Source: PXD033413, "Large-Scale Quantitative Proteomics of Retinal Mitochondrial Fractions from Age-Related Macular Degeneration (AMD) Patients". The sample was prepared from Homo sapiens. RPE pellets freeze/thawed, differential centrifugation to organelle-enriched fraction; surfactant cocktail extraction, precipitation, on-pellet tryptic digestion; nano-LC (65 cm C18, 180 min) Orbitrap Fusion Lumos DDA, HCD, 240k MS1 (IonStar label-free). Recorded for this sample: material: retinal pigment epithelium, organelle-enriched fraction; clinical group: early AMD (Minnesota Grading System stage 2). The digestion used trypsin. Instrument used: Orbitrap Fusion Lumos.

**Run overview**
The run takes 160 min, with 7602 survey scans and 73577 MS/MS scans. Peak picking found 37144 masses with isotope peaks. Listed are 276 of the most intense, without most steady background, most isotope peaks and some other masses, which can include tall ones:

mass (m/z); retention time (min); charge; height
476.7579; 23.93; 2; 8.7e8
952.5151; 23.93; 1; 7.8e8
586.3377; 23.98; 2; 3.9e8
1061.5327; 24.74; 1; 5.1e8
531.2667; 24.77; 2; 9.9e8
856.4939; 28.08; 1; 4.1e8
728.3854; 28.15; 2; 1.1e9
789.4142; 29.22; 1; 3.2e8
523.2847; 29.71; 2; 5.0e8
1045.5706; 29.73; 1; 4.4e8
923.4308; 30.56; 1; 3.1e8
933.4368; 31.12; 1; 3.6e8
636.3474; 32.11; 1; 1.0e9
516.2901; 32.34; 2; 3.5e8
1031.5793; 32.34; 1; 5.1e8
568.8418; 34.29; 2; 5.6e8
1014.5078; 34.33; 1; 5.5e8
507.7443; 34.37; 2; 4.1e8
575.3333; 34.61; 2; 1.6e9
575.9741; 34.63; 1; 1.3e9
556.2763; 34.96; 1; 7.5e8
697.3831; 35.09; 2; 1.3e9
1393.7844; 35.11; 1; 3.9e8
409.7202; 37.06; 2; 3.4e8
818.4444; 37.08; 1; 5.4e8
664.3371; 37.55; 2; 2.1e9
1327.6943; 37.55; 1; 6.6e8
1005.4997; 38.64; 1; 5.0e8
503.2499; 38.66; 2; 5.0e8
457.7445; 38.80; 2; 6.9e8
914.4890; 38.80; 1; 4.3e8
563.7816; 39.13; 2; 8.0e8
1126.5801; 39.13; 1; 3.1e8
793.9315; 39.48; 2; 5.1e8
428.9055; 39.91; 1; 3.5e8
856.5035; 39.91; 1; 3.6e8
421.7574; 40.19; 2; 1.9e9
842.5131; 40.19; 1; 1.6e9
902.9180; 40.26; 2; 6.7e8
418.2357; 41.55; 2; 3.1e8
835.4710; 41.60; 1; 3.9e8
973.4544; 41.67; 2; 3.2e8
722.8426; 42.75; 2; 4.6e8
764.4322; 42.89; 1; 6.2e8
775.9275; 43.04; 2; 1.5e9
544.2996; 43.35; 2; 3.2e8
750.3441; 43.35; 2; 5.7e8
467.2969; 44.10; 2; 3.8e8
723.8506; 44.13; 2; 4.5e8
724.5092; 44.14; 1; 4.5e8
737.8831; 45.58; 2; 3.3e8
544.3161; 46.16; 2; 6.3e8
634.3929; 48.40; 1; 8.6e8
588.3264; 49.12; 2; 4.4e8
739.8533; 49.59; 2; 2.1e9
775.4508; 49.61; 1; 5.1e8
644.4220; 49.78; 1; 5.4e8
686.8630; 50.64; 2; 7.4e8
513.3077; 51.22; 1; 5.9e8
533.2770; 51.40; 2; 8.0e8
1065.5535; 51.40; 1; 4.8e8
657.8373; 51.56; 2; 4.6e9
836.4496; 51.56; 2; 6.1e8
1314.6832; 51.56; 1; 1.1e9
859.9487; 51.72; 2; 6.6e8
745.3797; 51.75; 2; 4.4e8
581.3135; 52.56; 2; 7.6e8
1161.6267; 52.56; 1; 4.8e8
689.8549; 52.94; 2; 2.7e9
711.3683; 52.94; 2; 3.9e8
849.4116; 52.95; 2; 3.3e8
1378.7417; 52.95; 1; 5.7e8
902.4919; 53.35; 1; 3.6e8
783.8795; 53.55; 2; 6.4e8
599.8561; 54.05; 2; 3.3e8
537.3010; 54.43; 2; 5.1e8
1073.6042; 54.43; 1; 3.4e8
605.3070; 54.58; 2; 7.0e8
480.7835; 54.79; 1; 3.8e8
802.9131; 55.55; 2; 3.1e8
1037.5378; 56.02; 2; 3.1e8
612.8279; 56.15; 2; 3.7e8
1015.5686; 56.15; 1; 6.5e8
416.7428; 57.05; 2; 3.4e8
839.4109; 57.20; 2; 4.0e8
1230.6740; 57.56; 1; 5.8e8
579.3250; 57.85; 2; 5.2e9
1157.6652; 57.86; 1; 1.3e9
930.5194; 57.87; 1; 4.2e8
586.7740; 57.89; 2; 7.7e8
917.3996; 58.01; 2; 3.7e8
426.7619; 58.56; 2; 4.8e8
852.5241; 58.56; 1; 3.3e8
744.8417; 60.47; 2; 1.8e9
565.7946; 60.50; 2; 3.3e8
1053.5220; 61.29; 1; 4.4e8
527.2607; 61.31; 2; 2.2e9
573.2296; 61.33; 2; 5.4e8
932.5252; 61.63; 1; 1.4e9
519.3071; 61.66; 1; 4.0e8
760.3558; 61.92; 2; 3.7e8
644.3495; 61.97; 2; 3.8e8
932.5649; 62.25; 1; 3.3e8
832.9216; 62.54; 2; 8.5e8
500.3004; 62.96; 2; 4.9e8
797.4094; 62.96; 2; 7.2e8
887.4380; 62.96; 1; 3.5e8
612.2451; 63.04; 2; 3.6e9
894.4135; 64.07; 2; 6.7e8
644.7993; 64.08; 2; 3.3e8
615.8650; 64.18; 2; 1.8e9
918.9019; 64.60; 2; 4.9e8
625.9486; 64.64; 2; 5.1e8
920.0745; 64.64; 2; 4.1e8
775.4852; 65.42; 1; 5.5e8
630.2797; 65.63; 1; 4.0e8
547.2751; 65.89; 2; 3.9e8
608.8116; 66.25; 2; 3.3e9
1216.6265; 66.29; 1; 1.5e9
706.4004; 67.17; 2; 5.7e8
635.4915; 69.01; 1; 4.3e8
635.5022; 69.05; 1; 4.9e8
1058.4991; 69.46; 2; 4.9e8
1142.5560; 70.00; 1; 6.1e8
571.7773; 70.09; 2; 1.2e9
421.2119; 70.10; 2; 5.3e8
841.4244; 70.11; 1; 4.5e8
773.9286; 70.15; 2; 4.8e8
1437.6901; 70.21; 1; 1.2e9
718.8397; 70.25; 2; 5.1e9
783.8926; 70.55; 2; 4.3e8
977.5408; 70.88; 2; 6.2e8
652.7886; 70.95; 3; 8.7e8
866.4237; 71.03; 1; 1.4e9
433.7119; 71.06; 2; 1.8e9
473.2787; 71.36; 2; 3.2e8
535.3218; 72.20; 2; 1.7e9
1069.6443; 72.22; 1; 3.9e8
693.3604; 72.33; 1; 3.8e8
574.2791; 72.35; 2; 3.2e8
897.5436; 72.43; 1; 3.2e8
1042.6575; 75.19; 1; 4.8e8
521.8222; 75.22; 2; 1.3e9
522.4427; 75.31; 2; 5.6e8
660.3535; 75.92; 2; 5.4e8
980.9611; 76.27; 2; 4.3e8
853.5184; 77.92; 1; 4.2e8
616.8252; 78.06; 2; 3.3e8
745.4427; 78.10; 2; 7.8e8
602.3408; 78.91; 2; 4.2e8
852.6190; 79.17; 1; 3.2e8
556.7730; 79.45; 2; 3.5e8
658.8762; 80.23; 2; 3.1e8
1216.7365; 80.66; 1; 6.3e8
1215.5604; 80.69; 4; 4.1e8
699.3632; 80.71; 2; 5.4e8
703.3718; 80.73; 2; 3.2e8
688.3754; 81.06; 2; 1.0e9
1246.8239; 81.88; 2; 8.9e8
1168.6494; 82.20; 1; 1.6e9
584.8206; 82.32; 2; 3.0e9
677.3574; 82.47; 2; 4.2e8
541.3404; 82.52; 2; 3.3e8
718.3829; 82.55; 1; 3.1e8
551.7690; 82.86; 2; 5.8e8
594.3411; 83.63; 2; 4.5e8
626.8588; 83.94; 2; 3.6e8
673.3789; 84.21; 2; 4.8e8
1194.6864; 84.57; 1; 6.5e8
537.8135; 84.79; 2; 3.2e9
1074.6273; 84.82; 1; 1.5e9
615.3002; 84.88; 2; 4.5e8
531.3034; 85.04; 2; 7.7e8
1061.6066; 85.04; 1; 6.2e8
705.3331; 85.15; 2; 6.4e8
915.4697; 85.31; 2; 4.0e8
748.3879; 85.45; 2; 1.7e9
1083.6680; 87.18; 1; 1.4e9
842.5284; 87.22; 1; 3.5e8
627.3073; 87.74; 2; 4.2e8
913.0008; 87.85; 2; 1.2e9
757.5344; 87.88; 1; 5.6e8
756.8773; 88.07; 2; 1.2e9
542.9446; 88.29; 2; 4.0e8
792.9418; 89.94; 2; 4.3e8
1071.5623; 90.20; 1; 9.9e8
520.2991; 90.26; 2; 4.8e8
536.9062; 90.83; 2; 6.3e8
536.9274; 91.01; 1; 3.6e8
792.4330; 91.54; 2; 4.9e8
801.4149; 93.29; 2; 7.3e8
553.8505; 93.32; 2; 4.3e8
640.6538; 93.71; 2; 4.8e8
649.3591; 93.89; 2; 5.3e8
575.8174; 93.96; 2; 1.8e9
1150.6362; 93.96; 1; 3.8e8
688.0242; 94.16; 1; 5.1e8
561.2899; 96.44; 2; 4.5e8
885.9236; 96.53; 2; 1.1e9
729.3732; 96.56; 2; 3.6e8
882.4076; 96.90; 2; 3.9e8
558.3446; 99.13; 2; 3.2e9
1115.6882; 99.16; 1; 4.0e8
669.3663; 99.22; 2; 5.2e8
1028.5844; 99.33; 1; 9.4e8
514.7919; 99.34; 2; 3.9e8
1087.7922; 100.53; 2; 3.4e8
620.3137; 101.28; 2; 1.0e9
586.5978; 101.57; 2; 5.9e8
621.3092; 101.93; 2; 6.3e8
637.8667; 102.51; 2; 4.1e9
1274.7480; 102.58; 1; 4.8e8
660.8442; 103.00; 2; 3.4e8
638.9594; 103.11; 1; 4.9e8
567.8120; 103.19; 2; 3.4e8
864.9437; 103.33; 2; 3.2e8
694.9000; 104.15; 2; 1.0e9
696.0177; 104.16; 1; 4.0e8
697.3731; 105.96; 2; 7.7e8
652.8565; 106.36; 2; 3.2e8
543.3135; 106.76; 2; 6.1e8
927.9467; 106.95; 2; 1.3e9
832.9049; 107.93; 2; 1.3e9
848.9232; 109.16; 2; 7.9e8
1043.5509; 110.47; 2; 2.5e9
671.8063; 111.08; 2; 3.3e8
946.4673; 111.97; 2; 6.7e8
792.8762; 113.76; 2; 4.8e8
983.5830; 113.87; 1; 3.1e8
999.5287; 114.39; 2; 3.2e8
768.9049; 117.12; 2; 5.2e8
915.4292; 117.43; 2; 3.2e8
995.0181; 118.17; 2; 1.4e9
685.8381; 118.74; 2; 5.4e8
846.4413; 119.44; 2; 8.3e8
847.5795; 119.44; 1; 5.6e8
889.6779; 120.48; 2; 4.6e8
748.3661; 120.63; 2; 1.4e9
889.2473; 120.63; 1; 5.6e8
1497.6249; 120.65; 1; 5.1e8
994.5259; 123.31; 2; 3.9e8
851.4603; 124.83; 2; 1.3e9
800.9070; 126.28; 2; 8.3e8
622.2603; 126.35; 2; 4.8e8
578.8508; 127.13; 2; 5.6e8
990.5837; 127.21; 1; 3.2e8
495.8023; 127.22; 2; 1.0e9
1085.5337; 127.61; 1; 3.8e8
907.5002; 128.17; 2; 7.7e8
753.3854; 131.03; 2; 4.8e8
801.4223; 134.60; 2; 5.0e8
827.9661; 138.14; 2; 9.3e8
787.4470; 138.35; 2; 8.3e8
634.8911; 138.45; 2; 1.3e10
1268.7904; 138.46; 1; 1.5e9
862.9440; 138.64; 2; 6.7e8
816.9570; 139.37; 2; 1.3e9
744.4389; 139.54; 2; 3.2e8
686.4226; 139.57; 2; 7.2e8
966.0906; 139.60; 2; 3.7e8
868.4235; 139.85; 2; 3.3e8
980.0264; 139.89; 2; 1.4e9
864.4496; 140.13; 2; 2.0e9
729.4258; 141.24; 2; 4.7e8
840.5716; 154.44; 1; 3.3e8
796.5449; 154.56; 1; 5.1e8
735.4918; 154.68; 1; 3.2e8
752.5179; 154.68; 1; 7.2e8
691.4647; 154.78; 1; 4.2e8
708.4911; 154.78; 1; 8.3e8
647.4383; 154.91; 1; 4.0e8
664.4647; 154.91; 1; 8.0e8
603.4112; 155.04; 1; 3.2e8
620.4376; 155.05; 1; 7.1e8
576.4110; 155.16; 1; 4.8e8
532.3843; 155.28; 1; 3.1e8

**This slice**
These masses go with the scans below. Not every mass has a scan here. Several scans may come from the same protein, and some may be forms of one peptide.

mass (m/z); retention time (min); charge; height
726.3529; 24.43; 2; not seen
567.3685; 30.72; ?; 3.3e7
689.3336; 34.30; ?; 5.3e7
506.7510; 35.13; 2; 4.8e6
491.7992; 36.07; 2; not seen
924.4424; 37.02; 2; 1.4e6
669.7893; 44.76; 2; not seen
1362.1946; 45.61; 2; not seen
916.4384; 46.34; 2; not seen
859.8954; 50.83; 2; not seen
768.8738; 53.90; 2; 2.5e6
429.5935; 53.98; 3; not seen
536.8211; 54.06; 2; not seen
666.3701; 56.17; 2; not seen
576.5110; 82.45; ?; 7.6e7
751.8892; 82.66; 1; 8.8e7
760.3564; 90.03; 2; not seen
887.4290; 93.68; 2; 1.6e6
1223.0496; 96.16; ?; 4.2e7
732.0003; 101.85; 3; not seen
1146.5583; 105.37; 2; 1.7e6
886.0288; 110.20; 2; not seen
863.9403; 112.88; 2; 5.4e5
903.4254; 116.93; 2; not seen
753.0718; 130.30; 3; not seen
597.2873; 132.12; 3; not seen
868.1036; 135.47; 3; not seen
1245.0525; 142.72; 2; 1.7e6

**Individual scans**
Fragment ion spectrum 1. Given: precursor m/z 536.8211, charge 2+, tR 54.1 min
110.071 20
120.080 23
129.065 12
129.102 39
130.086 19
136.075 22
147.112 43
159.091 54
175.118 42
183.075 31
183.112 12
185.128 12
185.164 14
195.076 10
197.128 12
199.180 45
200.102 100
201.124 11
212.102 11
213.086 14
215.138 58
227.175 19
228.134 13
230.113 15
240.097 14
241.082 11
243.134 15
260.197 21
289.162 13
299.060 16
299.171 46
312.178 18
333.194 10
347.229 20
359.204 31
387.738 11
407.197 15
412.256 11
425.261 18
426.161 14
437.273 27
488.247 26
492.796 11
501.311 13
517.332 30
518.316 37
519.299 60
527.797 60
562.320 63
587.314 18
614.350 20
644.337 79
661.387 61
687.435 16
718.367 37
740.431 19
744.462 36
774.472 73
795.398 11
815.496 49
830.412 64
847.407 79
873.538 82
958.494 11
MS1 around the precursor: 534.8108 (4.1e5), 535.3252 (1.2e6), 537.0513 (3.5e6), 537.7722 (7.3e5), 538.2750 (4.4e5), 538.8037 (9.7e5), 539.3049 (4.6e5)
ID: AQVLVHLHR
Chance of being right: 99%
Not ruled out: none in contention
Fragment annotation:
* 175.12 = y1
* 312.18 = y2
* 425.26 = y3
* 562.32 = y4
* 661.39 = y5
* 774.47 = y6
* 387.74 = y6 2+
* 873.54 = y7
* 437.27 = y7 2+
* 200.10 = b2
* 299.17 = b3
* 412.26 = b4
* 183.08 = b2-NH3
* 110.07 = immonium H

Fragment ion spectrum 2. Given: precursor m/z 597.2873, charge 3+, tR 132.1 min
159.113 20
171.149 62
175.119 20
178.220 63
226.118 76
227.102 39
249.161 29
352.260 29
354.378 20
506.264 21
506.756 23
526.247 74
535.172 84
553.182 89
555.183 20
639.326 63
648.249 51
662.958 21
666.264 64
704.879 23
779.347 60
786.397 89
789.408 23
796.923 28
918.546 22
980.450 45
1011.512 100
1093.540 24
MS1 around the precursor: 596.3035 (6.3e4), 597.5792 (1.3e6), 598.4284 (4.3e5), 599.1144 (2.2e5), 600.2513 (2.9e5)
ID: C(cam)HGN(-nh3)TLLPQFLGMYR
Chance of being right: 70%
Not ruled out: none of these, probability 30%
Fragment annotation:
* 175.12 = y1
* 526.25 = y4
* 639.33 = y5
* 786.40 = y6
* 1011.51 = y8
* 506.26 = y8 2+
* 553.18 = b5
* 666.26 = b6
* 779.35 = b7
* 535.17 = b5-H2O
* 648.25 = b6-H2O
* 226.12 = PQ internal

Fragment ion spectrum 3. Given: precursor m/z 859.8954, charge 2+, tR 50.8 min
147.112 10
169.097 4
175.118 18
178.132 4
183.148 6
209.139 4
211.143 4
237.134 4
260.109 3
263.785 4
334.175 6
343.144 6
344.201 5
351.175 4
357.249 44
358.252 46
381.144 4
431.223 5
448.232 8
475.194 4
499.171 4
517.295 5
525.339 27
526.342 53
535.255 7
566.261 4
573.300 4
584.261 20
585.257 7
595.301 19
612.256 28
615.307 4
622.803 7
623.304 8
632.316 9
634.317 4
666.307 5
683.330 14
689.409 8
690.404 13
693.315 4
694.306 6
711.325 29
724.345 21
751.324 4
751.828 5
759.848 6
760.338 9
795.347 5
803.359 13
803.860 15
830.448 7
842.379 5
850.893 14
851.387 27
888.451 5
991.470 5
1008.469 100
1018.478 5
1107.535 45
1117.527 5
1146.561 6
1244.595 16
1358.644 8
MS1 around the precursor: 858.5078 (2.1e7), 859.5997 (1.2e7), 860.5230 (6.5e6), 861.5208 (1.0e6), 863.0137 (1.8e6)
ID: LSC(cam)NHVFHEFC(cam)IR
Chance of being right: 99%
Not ruled out: none in contention
Fragment annotation:
* 175.12 = y1
* 448.23 = y3
* 595.30 = y4
* 724.35 = y5
* 1008.47 = y7
* 1107.54 = y8
* 1244.60 = y9
* 622.80 = y9 2+
* 1358.64 = y10
* 759.85 = y11 2+
* 803.36 = y12 2+
* 475.19 = b4
* 612.26 = b5
* 711.33 = b6
* 751.32 = y11-NH3 2+
* 343.14 = b3-H2O
* 693.32 = b6-H2O
* 694.31 = b6-NH3
* 584.26 = a5
* 683.33 = a6
* 850.89 = precursor-H2O 2+
* 851.39 = precursor-NH3 2+
* 209.14 = HV-CO internal
* 237.13 = HV internal
* 351.18 = NHV internal
* 499.17 = SC(cam)NH internal
* 623.30 = y9 2+ isotope
* 751.83 = y11-NH3 2+ isotope
* 803.86 = y12 2+ isotope

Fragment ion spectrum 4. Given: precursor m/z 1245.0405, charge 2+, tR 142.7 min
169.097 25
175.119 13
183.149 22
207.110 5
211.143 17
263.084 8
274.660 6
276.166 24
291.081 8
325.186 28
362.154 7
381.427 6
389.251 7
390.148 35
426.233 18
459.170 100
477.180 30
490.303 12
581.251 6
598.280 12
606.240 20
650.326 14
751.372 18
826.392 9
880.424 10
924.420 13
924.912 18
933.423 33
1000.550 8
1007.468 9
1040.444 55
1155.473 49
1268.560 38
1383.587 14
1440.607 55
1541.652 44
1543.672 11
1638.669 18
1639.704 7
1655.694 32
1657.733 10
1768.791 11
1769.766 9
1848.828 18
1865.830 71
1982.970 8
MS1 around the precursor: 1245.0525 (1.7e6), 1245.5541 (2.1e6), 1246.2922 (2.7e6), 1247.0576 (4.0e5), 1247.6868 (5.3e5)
ID: C(pyrocam)FVSFPLNTGDLDC(cam)ETC(cam)TITR
Chance of being right: 75%
Not ruled out: none of these, probability 25%
Fragment annotation:
* 175.12 = y1
* 276.17 = y2
* 389.25 = y3
* 490.30 = y4
* 650.33 = y5
* 751.37 = y6
* 880.42 = y7
* 1040.44 = y8
* 1155.47 = y9
* 1268.56 = y10
* 1383.59 = y11
* 1440.61 = y12
* 1541.65 = y13
* 1655.69 = y14
* 1768.79 = y15
* 1865.83 = y16
* 933.42 = y16 2+
* 291.08 = b2
* 390.15 = b3
* 477.18 = b4
* 1638.67 = y14-NH3
* 1848.83 = y16-NH3
* 924.42 = y16-H2O 2+
* 924.91 = y16-NH3 2+
* 459.17 = b4-H2O
* 606.24 = b5-H2O
* 263.08 = a2
* 362.15 = a3
* 183.15 = PL-CO internal
* 211.14 = PL internal
* 325.19 = PLN internal
* 426.23 = PLNT internal
* 598.28 = PLNTGD internal

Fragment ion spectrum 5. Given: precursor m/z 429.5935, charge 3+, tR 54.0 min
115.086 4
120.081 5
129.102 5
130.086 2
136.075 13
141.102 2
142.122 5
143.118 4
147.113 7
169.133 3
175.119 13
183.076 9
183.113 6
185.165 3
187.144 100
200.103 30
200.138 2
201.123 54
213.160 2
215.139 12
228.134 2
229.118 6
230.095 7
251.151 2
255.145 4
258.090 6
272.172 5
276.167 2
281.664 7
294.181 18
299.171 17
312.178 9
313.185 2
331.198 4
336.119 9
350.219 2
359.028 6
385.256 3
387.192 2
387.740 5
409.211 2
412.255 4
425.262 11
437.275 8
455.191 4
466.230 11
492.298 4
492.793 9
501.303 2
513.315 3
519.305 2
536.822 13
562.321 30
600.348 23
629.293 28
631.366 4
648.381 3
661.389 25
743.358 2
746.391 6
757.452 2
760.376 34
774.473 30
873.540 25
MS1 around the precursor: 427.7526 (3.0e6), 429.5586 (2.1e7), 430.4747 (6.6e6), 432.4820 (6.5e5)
Relative to scan 1, the neutral mass is about 214.13 Da heavier. Recurring here: scan 1's y2, y3, y4, y5, y6, y6 2+, y7 and y7 2+.
ID: TIAQVLVHLHR
Chance of being right: 99%
Not ruled out: none in contention
Fragment annotation:
* 175.12 = y1
* 312.18 = y2
* 425.26 = y3
* 562.32 = y4
* 281.66 = y4 2+
* 661.39 = y5
* 331.20 = y5 2+
* 774.47 = y6
* 387.74 = y6 2+
* 873.54 = y7
* 437.28 = y7 2+
* 501.30 = y8 2+
* 536.82 = y9 2+
* 215.14 = b2
* 757.45 = y6-NH3
* 492.79 = y8-NH3 2+
* 187.14 = a2
* 185.17 = VL-CO internal
* 200.10 = AQ internal
* 200.14 = QV-CO internal
* 213.16 = VL internal
* 228.13 = QV internal
* 251.15 = HL internal
* 299.17 = AQV internal
* 313.19 = IAQ internal
* 350.22 = LVH internal
* 412.26 = IAQV internal

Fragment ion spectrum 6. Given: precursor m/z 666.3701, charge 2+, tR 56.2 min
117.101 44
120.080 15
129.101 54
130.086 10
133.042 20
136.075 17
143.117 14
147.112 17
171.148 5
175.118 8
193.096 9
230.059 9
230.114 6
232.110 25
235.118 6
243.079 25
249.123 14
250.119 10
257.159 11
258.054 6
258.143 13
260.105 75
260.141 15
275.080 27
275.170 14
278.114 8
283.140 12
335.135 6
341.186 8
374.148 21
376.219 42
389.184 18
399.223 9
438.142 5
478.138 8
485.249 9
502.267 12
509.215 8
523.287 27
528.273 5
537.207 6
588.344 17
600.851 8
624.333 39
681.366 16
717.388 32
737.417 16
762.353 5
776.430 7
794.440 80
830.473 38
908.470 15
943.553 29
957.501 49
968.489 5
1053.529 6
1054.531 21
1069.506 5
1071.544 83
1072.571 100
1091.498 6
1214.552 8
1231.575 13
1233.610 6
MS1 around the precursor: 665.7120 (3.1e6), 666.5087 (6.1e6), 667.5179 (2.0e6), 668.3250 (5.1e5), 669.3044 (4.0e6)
ID: MKELLETVVNR
Chance of being right: 90%
Not ruled out: none in contention
Fragment annotation:
* 175.12 = y1
* 588.34 = y5
* 717.39 = y6
* 830.47 = y7
* 943.55 = y8
* 600.85 = y10 2+
* 260.14 = b2
* 389.18 = b3
* 502.27 = b4
Likely interfering peptide: VC(cam)NYGLTFTQK, charge 2, m/z 665.83; its peaks: y1 147.11, b2 260.11, y2 275.17, b3 374.15, y3 376.22, y4 523.29, b4 537.21, y5 624.33, y6 737.42, y7 794.44, y8 957.50, y9 1071.54, y10 1231.58

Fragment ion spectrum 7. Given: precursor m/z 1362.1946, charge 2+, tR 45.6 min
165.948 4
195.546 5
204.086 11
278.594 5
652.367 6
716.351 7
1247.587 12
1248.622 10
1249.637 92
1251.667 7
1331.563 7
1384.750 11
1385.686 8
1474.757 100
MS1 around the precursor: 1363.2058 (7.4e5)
ID: VAVNSLSQLEAHNTGSKHKTM(ox)VEAR
Chance of being right: 60%
Not ruled out: none of these, probability 40%
Fragment annotation:
* 1474.76 = y13
* 1249.64 = b12

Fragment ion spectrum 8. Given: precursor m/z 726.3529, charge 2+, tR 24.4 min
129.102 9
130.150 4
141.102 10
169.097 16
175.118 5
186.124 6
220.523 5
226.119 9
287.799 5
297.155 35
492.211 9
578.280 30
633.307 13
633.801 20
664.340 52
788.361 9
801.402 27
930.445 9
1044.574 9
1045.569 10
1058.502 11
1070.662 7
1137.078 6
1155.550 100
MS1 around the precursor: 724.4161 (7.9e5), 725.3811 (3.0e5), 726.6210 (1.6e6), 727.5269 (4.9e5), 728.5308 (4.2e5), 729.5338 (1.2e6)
ID: PAQPQEHPFASSR
Chance of being right: 99%
Not ruled out: none in contention
Fragment annotation:
* 175.12 = y1
* 664.34 = y6
* 801.40 = y7
* 930.45 = y8
* 1058.50 = y9
* 1155.55 = y10
* 578.28 = y10 2+
* 169.10 = b2
* 297.16 = b3
* 788.36 = b7
* 633.80 = y11-NH3 2+
* 141.10 = a2
* 226.12 = QP internal

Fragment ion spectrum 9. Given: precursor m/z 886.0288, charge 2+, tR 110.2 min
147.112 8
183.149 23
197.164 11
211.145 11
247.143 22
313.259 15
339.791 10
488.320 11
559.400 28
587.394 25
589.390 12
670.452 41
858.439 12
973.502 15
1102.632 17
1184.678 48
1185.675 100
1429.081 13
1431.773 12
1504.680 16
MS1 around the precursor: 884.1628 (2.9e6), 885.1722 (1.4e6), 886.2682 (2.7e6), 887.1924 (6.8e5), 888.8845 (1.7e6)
ID: KIVFVPGC(cam)SIPLTIVK
Chance of being right: 90%
Not ruled out: none in contention
Fragment annotation:
* 147.11 = y1
* 670.45 = y6
* 1184.68 = y11
* 488.32 = b4
* 587.39 = b5
* 313.26 = a3
* 559.40 = a5

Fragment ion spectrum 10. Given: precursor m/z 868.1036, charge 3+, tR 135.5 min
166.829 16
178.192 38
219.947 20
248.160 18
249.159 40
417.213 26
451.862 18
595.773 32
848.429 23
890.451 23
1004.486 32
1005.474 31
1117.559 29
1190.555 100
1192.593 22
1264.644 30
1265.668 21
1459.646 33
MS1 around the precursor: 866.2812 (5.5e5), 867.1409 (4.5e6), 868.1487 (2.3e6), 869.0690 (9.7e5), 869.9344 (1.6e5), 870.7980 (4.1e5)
ID: (pyro)-QIDSVNHINLFFTELKEEDVTK
Chance of being right: 90%
Not ruled out: none in contention
Fragment annotation:
* 248.16 = y2
* 848.43 = y7
* 890.45 = b8
* 1004.49 = b9
* 1117.56 = b10
* 1264.64 = b11

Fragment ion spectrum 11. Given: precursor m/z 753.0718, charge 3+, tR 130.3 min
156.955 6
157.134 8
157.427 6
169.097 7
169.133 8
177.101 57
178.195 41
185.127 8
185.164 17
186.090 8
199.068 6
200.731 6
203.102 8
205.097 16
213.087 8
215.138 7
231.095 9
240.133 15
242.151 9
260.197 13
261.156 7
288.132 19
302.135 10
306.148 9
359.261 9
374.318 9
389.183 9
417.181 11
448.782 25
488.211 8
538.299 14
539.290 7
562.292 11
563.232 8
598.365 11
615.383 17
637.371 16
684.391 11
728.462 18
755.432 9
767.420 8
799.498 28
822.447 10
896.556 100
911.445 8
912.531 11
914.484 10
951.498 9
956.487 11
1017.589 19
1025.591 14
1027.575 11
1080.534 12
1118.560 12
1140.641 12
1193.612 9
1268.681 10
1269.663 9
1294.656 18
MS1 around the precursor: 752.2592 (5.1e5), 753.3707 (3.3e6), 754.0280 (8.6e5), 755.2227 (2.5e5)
ID: GFTEALEKLENEPAIQQVLK
Chance of being right: 99%
Not ruled out: none in contention
Fragment annotation:
* 260.20 = y2
* 359.26 = y3
* 615.38 = y5
* 728.46 = y6
* 799.50 = y7
* 896.56 = y8
* 448.78 = y8 2+
* 1025.59 = y9
* 1268.68 = y11
* 755.43 = y13 2+
* 205.10 = b2
* 306.15 = b3
* 1118.56 = b10
* 598.37 = y5-NH3
* 288.13 = b3-H2O
* 417.18 = b4-H2O
* 488.21 = b5-H2O
* 177.10 = a2
* 157.13 = AL-CO internal
* 169.10 = PA internal
* 185.13 = AL internal
* 203.10 = TE-CO internal
* 213.09 = TE-H2O internal
* 231.10 = TE internal
* 242.15 = IQ internal
* 302.14 = TEA internal
* 538.30 = PAIQQ internal
Likely interfering peptide: LVTLEEFLASTQR, charge 2, m/z 753.91; its peaks: y5 562.29, y7 822.45, y9 1080.53, y10 1193.61, y11 1294.66

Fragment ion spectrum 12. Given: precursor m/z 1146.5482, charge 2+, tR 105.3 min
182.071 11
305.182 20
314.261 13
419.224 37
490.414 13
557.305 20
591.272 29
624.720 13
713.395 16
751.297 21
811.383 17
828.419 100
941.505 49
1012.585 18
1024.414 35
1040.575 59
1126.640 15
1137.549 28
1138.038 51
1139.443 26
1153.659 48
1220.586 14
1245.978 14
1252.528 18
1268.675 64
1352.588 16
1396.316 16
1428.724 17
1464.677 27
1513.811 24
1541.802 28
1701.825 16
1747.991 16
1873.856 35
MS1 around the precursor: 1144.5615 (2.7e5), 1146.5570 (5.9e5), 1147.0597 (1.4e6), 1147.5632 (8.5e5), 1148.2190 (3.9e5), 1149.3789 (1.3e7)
ID: RISAEGVDIVLDC(cam)LC(cam)GDNTGK
Chance of being right: 99%
Not ruled out: none in contention
Fragment annotation:
* 305.18 = y3
* 419.22 = y4
* 591.27 = y6
* 751.30 = y7
* 1024.41 = y9
* 1139.44 = y10
* 1252.53 = y11
* 1464.68 = y13
* 557.31 = b5
* 713.40 = b7
* 828.42 = b8
* 941.51 = b9
* 1040.58 = b10
* 1153.66 = b11
* 1268.68 = b12
* 1428.72 = b13
* 1541.80 = b14
* 1701.83 = b15
* 1873.86 = b17
* 811.38 = b8-NH3
* 1137.55 = precursor-H2O 2+
* 1138.04 = precursor-NH3 2+

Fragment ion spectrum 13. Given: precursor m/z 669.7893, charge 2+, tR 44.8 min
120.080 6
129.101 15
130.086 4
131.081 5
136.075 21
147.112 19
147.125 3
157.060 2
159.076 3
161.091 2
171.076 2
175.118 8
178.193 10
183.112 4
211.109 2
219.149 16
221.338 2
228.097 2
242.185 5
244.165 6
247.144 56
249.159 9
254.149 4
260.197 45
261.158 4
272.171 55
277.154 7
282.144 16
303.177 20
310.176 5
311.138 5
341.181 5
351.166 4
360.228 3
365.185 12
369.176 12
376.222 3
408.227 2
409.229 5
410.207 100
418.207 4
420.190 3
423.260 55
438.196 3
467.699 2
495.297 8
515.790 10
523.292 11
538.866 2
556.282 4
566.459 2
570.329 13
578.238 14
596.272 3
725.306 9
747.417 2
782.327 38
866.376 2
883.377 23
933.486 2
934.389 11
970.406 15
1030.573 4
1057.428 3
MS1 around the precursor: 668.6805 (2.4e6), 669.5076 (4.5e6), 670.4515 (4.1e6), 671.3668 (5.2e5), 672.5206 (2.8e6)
ID: (pyro)-QVASSTGFC(cam)DQR
Chance of being right: 99%
Not ruled out: none in contention
Fragment annotation:
* 175.12 = y1
* 303.18 = y2
* 418.21 = y3
* 578.24 = y4
* 725.31 = y5
* 782.33 = y6
* 883.38 = y7
* 970.41 = y8
* 1057.43 = y9
* 211.11 = b2
* 282.14 = b3
* 369.18 = b4
* 351.17 = b4-H2O
* 438.20 = b5-H2O
* 596.27 = b7-H2O
* 183.11 = a2
* 254.15 = a3
* 341.18 = a4
* 120.08 = immonium F

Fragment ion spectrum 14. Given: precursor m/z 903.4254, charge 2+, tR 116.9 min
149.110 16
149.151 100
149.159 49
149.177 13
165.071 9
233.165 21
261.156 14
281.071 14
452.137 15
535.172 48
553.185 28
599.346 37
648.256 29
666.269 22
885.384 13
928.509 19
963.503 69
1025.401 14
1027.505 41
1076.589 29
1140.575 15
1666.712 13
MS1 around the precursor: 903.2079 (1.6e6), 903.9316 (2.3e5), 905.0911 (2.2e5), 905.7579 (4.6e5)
ID: C(pyrocam)HGNTLLPQFLGM(ox)YR
Chance of being right: 35%
Not ruled out: none of these, probability 65%
Fragment annotation:
* 1027.51 = y8
* 281.07 = b2
* 452.14 = b4
* 553.19 = b5
* 666.27 = b6
* 963.50 = y8-CH4SO
* 1076.59 = y9-CH4SO
* 535.17 = b5-H2O
* 648.26 = b6-H2O

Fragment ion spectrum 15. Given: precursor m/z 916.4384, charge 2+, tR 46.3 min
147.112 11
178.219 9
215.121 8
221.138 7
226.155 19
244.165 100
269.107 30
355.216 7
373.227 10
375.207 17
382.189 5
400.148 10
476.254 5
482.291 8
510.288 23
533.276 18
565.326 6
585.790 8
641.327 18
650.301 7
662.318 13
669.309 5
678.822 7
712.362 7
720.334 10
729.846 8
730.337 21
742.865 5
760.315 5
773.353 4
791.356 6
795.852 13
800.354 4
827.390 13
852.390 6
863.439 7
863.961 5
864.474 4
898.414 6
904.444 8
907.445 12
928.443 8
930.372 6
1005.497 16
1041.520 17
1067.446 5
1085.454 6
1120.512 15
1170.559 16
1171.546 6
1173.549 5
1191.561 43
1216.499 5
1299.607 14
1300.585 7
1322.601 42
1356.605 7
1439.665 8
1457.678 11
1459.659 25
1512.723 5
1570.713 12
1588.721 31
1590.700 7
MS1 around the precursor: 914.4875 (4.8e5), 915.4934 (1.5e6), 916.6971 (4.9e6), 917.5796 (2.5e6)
ID: KLMHMADTIEEGTMPK
Chance of being right: 99%
Not ruled out: none in contention
Fragment annotation:
* 147.11 = y1
* 244.17 = y2
* 375.21 = y3
* 476.25 = y4
* 533.28 = y5
* 662.32 = y6
* 791.36 = y7
* 904.44 = y8
* 1005.50 = y9
* 1120.51 = y10
* 1191.56 = y11
* 1322.60 = y12
* 1459.66 = y13
* 730.34 = y13 2+
* 1590.70 = y14
* 795.85 = y14 2+
* 852.39 = y15 2+
* 373.23 = b3
* 510.29 = b4
* 641.33 = b5
* 712.36 = b6
* 827.39 = b7
* 928.44 = b8
* 1041.52 = b9
* 1170.56 = b10
* 585.79 = b10 2+
* 1299.61 = b11
* 650.30 = b11 2+
* 678.82 = b12 2+
* 1457.68 = b13
* 1588.72 = b14
* 226.16 = y2-H2O
* 773.35 = y7-H2O
* 1173.55 = y11-H2O
* 355.22 = b3-H2O
* 1439.67 = b13-H2O
* 720.33 = b13-H2O 2+
* 1570.71 = b14-H2O
* 482.29 = a4
* 907.45 = precursor-H2O 2+
* 269.11 = MH internal
* 382.19 = LMH internal
* 400.15 = MHM internal

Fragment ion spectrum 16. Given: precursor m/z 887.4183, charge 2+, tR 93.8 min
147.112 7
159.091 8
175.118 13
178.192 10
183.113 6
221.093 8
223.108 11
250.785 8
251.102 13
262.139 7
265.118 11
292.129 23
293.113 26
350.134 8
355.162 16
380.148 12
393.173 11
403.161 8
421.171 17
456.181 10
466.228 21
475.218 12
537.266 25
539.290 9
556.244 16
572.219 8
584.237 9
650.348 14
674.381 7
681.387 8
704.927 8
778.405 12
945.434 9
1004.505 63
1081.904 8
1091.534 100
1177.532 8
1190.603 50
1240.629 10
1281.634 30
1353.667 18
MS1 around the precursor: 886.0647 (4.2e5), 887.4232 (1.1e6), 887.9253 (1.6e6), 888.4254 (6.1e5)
ID: AGYEYVSPEQLAGFDK
Chance of being right: 99%
Not ruled out: none in contention
Fragment annotation:
* 147.11 = y1
* 262.14 = y2
* 466.23 = y4
* 537.27 = y5
* 650.35 = y6
* 778.41 = y7
* 1004.51 = y9
* 1091.53 = y10
* 1190.60 = y11
* 1353.67 = y12
* 292.13 = b3
* 421.17 = b4
* 584.24 = b5
* 403.16 = b4-H2O
* 393.17 = a4
* 221.09 = GY internal
* 265.12 = YE-CO internal
* 293.11 = YE internal
* 350.13 = GYE internal
* 355.16 = PEQ internal

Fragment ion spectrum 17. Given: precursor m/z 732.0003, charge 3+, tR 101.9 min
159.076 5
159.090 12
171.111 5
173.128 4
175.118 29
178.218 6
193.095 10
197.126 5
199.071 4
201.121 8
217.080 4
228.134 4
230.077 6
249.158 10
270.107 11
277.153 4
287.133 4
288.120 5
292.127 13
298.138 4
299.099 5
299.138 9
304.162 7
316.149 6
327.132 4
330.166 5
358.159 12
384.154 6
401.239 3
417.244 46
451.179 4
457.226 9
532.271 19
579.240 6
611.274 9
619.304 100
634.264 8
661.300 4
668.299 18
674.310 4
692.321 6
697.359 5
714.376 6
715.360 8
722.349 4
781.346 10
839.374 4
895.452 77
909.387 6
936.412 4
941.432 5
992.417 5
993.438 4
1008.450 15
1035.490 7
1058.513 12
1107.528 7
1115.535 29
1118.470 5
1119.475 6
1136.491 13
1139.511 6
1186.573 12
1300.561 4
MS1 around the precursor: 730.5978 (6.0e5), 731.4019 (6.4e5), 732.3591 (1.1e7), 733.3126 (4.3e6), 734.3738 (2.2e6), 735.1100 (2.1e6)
ID: ASEYQLNDSAGYYLSDLER
Chance of being right: 99%
Not ruled out: none in contention
Fragment annotation:
* 175.12 = y1
* 304.16 = y2
* 417.24 = y3
* 532.27 = y4
* 619.30 = y5
* 895.45 = y7
* 1058.51 = y8
* 1115.54 = y9
* 1186.57 = y10
* 159.08 = b2
* 288.12 = b3
* 451.18 = b4
* 579.24 = b5
* 692.32 = b6
* 1136.49 = b11
* 287.13 = y2-NH3
* 714.38 = y6-H2O
* 715.36 = y6-NH3
* 270.11 = b3-H2O
* 674.31 = b6-H2O
* 1118.47 = b11-H2O
* 173.13 = LS-CO internal
* 199.07 = SE-H2O internal
* 201.12 = LS internal
* 217.08 = SE internal
* 228.13 = LN internal
* 230.08 = ND internal
* 249.16 = YL-CO internal
* 277.15 = YL internal
* 292.13 = YQ internal
* 298.14 = LSD-H2O internal
* 299.14 = YY-CO internal
* 316.15 = LSD internal
* 327.13 = YY internal
* 358.16 = DLE internal
* 384.15 = GYY internal
* 1119.48 = b11-H2O isotope

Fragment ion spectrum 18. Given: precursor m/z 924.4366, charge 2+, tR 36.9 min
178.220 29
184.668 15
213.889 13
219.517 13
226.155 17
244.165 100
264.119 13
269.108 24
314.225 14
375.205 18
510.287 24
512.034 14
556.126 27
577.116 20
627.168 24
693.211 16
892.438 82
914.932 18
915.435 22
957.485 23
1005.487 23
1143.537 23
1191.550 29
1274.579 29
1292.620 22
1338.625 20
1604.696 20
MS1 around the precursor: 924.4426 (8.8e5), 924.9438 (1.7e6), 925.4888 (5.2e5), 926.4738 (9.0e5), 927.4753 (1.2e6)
Relative to scan 15, this peptide measures about 16.00 Da heavier. The peaks in common include scan 15's b4, y2, y3, y9 and y11. Moved by the same mass: scan 15's b14 to 1604.70.
ID: KLMHM(ox)ADTIEEGTMPK
Chance of being right: 75%
Not ruled out: KLM(ox)HMADTIEEGTMPK, probability 15%
Fragment annotation, taking the likeliest candidate:
* 244.17 = y2
* 375.21 = y3
* 1005.49 = y9
* 1191.55 = y11
* 510.29 = b4
* 1604.70 = b14
* 226.16 = y2-H2O
* 892.44 = precursor-CH4SO 2+
* 915.44 = precursor-H2O 2+

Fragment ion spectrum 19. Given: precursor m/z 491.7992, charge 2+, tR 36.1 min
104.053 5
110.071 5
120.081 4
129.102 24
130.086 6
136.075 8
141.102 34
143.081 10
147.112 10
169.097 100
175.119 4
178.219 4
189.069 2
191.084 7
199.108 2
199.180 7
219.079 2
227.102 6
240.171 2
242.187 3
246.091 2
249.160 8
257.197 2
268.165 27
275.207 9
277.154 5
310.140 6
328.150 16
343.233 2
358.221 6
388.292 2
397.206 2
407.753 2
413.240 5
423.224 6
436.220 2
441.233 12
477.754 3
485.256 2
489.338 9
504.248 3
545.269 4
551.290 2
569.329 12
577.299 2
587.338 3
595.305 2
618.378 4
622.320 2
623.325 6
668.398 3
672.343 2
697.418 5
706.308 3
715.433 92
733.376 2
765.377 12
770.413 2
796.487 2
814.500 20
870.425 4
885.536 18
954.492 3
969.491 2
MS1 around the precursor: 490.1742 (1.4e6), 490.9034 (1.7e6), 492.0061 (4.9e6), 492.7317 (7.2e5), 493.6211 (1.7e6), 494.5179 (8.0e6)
ID: PAVPETLKK
Chance of being right: 99%
Not ruled out: none in contention
Fragment annotation:
* 147.11 = y1
* 275.21 = y2
* 388.29 = y3
* 489.34 = y4
* 618.38 = y5
* 715.43 = y6
* 358.22 = y6 2+
* 814.50 = y7
* 407.75 = y7 2+
* 885.54 = y8
* 169.10 = b2
* 268.17 = b3
* 595.31 = b6
* 129.10 = y1-H2O
* 130.09 = y1-NH3
* 257.20 = y2-H2O
* 697.42 = y6-H2O
* 796.49 = y7-H2O
* 577.30 = b6-H2O
* 141.10 = a2
* 240.17 = a3
* 199.11 = PE-CO internal
* 227.10 = PE internal
* 242.19 = LK internal
* 310.14 = PET-H2O internal
* 328.15 = PET internal
* 343.23 = TLK internal
* 397.21 = AVPE internal
* 441.23 = PETL internal
* 569.33 = PETLK internal

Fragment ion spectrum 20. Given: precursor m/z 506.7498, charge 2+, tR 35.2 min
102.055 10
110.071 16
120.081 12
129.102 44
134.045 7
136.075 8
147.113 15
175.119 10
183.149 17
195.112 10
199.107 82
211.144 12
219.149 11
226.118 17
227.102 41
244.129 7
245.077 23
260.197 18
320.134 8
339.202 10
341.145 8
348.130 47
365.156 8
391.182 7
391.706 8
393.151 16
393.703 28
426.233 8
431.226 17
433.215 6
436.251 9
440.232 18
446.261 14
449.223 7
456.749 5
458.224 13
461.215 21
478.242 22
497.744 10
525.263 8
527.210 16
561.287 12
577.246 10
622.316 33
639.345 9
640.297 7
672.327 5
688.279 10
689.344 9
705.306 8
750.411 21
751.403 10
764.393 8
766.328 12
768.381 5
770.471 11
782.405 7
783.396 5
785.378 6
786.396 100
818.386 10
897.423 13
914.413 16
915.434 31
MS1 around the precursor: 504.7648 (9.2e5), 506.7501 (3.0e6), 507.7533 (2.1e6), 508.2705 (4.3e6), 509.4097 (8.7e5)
ID: PEPQDGELK
Chance of being right: 99%
Not ruled out: none in contention
Fragment annotation:
* 147.11 = y1
* 260.20 = y2
* 446.26 = y4
* 561.29 = y5
* 689.34 = y6
* 786.40 = y7
* 393.70 = y7 2+
* 915.43 = y8
* 458.22 = y8 2+
* 227.10 = b2
* 129.10 = y1-H2O
* 768.38 = y7-H2O
* 897.42 = y8-H2O
* 449.22 = y8-H2O 2+
* 199.11 = a2
* 497.74 = precursor-H2O 2+
* 341.15 = PQD internal
* 527.21 = PQDGE internal
* 640.30 = PQDGEL internal
* 102.06 = immonium E

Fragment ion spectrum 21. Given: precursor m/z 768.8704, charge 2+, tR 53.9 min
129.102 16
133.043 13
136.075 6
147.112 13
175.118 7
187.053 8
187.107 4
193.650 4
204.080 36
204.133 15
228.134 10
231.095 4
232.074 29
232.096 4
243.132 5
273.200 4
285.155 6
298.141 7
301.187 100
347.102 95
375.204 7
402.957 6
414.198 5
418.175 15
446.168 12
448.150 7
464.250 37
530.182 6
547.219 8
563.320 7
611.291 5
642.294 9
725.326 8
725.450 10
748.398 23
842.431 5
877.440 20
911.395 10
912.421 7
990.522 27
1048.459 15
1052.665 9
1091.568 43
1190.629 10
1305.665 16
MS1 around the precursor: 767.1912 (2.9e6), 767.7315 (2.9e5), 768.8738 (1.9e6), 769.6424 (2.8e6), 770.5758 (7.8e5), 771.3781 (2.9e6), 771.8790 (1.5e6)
ID: C(cam)ADVTLEGQVYPGK
Chance of being right: 99%
Not ruled out: none in contention
Fragment annotation:
* 147.11 = y1
* 204.13 = y2
* 301.19 = y3
* 464.25 = y4
* 563.32 = y5
* 748.40 = y7
* 877.44 = y8
* 990.52 = y9
* 1091.57 = y10
* 1190.63 = y11
* 1305.67 = y12
* 232.07 = b2
* 347.10 = b3
* 446.17 = b4
* 547.22 = b5
* 129.10 = y1-H2O
* 187.11 = y2-NH3
* 642.29 = b6-H2O
* 133.04 = a1
* 204.08 = a2
* 418.18 = a4
* 228.13 = QV internal
* 243.13 = LE internal
* 285.16 = GQV internal
* 414.20 = EGQV internal
* 136.08 = immonium Y

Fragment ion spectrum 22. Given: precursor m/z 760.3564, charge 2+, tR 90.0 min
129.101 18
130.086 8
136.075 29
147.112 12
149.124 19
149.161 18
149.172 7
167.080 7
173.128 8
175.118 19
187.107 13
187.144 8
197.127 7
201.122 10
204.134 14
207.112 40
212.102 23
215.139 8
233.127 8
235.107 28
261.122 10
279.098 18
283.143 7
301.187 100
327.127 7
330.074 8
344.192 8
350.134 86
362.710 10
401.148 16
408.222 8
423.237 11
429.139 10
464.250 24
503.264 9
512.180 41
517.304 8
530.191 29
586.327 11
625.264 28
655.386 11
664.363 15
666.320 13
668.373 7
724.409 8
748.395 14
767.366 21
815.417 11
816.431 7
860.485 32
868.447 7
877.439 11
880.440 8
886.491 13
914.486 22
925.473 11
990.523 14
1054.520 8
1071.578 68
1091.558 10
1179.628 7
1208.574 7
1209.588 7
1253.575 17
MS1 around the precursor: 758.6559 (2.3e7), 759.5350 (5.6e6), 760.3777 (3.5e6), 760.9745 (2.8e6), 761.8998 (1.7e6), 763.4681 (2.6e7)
Relative to scan 21, the neutral mass is about 17.03 Da lighter. Recurring here: that scan's y1, y2, y3, y4, y7, y8 and y9. Shifted by that mass: scan 21's b3 to 330.07, b4 to 429.14, b5 to 530.19.
ID: C(pyrocam)ADVTLEGQVYPGK
Chance of being right: 70%
Not ruled out: none of these, probability 30%
Fragment annotation:
* 147.11 = y1
* 204.13 = y2
* 301.19 = y3
* 464.25 = y4
* 748.40 = y7
* 877.44 = y8
* 990.52 = y9
* 330.07 = b3
* 429.14 = b4
* 530.19 = b5
* 129.10 = y1-H2O
* 130.09 = y1-NH3
* 187.11 = y2-NH3
* 512.18 = b5-H2O
* 625.26 = b6-H2O
* 401.15 = a4
* 136.08 = immonium Y

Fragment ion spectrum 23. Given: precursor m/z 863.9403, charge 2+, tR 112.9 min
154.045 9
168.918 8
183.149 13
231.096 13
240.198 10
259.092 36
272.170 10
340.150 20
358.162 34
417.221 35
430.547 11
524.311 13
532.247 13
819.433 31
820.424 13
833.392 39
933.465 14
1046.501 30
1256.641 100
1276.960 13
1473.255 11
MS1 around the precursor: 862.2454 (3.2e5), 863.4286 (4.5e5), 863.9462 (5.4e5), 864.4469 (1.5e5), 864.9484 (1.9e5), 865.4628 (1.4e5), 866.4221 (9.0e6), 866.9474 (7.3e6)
ID: EEVLPINVGMLN(deam)GGQR
Chance of being right: 90%
Not ruled out: none in contention
Fragment annotation:
* 417.22 = y4
* 532.25 = y5
* 833.39 = y8
* 1046.50 = y10
* 1256.64 = y12
* 259.09 = b2
* 358.16 = b3
* 340.15 = b3-H2O
* 231.10 = a2

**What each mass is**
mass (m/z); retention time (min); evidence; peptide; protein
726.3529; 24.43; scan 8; PAQPQEHPFASSR; SEC23B
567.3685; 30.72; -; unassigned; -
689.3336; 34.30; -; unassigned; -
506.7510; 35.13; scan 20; PEPQDGELK; VAT1L
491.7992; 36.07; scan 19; PAVPETLKK; RPL7
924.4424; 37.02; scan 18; KLMHM(ox)ADTIEEGTMPK (site uncertain); GNAT1
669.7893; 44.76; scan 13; (pyro)-QVASSTGFC(cam)DQR; DMD
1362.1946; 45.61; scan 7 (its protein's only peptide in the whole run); VAVNSLSQLEAHNTGSKHKTM(ox)VEAR (uncertain); ZNF385B, if the peptide is right (rests on one peptide)
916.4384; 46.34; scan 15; KLMHMADTIEEGTMPK; GNAT1
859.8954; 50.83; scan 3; LSC(cam)NHVFHEFC(cam)IR; RNF121 (or a close relative)
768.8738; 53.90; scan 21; C(cam)ADVTLEGQVYPGK; MESD
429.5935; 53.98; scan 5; TIAQVLVHLHR; NAPG
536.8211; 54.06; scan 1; AQVLVHLHR; NAPG
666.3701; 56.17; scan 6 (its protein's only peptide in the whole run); MKELLETVVNR; APOC4 (rests on one peptide)
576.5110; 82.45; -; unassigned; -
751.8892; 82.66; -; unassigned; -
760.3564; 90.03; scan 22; C(pyrocam)ADVTLEGQVYPGK (uncertain); MESD, if the peptide is right
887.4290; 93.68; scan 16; AGYEYVSPEQLAGFDK; SELENOI
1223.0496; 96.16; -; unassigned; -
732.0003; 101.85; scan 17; ASEYQLNDSAGYYLSDLER; GNAT1
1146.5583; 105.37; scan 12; RISAEGVDIVLDC(cam)LC(cam)GDNTGK; VAT1L
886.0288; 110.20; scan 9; KIVFVPGC(cam)SIPLTIVK; RARS1
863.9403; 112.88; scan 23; EEVLPINVGMLN(deam)GGQR; DDHD2
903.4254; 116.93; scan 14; C(pyrocam)HGNTLLPQFLGM(ox)YR (only a guess); PIP4K2C (or a close relative), if the peptide is right
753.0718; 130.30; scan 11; GFTEALEKLENEPAIQQVLK; ACOX2
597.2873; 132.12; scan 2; C(cam)HGN(-nh3)TLLPQFLGMYR (uncertain); PIP4K2C (or a close relative), if the peptide is right
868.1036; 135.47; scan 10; (pyro)-QIDSVNHINLFFTELKEEDVTK; ELP1
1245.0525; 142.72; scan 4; C(pyrocam)FVSFPLNTGDLDC(cam)ETC(cam)TITR (uncertain); TMEM126A, if the peptide is right

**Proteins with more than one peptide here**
- Scans 1 and 5: 2 peptides of Gamma-soluble NSF attachment protein (NAPG, Q99747). These scans cover residues 197-207 of its 312 residues.
- Scans 12 and 20: 2 peptides of Synaptic vesicle membrane protein VAT-1 homolog-like (VAT1L, Q9HCJ6). These scans cover residues 64-72 and 241-261 of its 419 residues.
- Scans 15, 17 and 18: 2 peptides of Guanine nucleotide-binding protein G(t) subunit alpha-1 (GNAT1, P11488). These scans cover residues 102-117 and 139-157 of its 350 residues.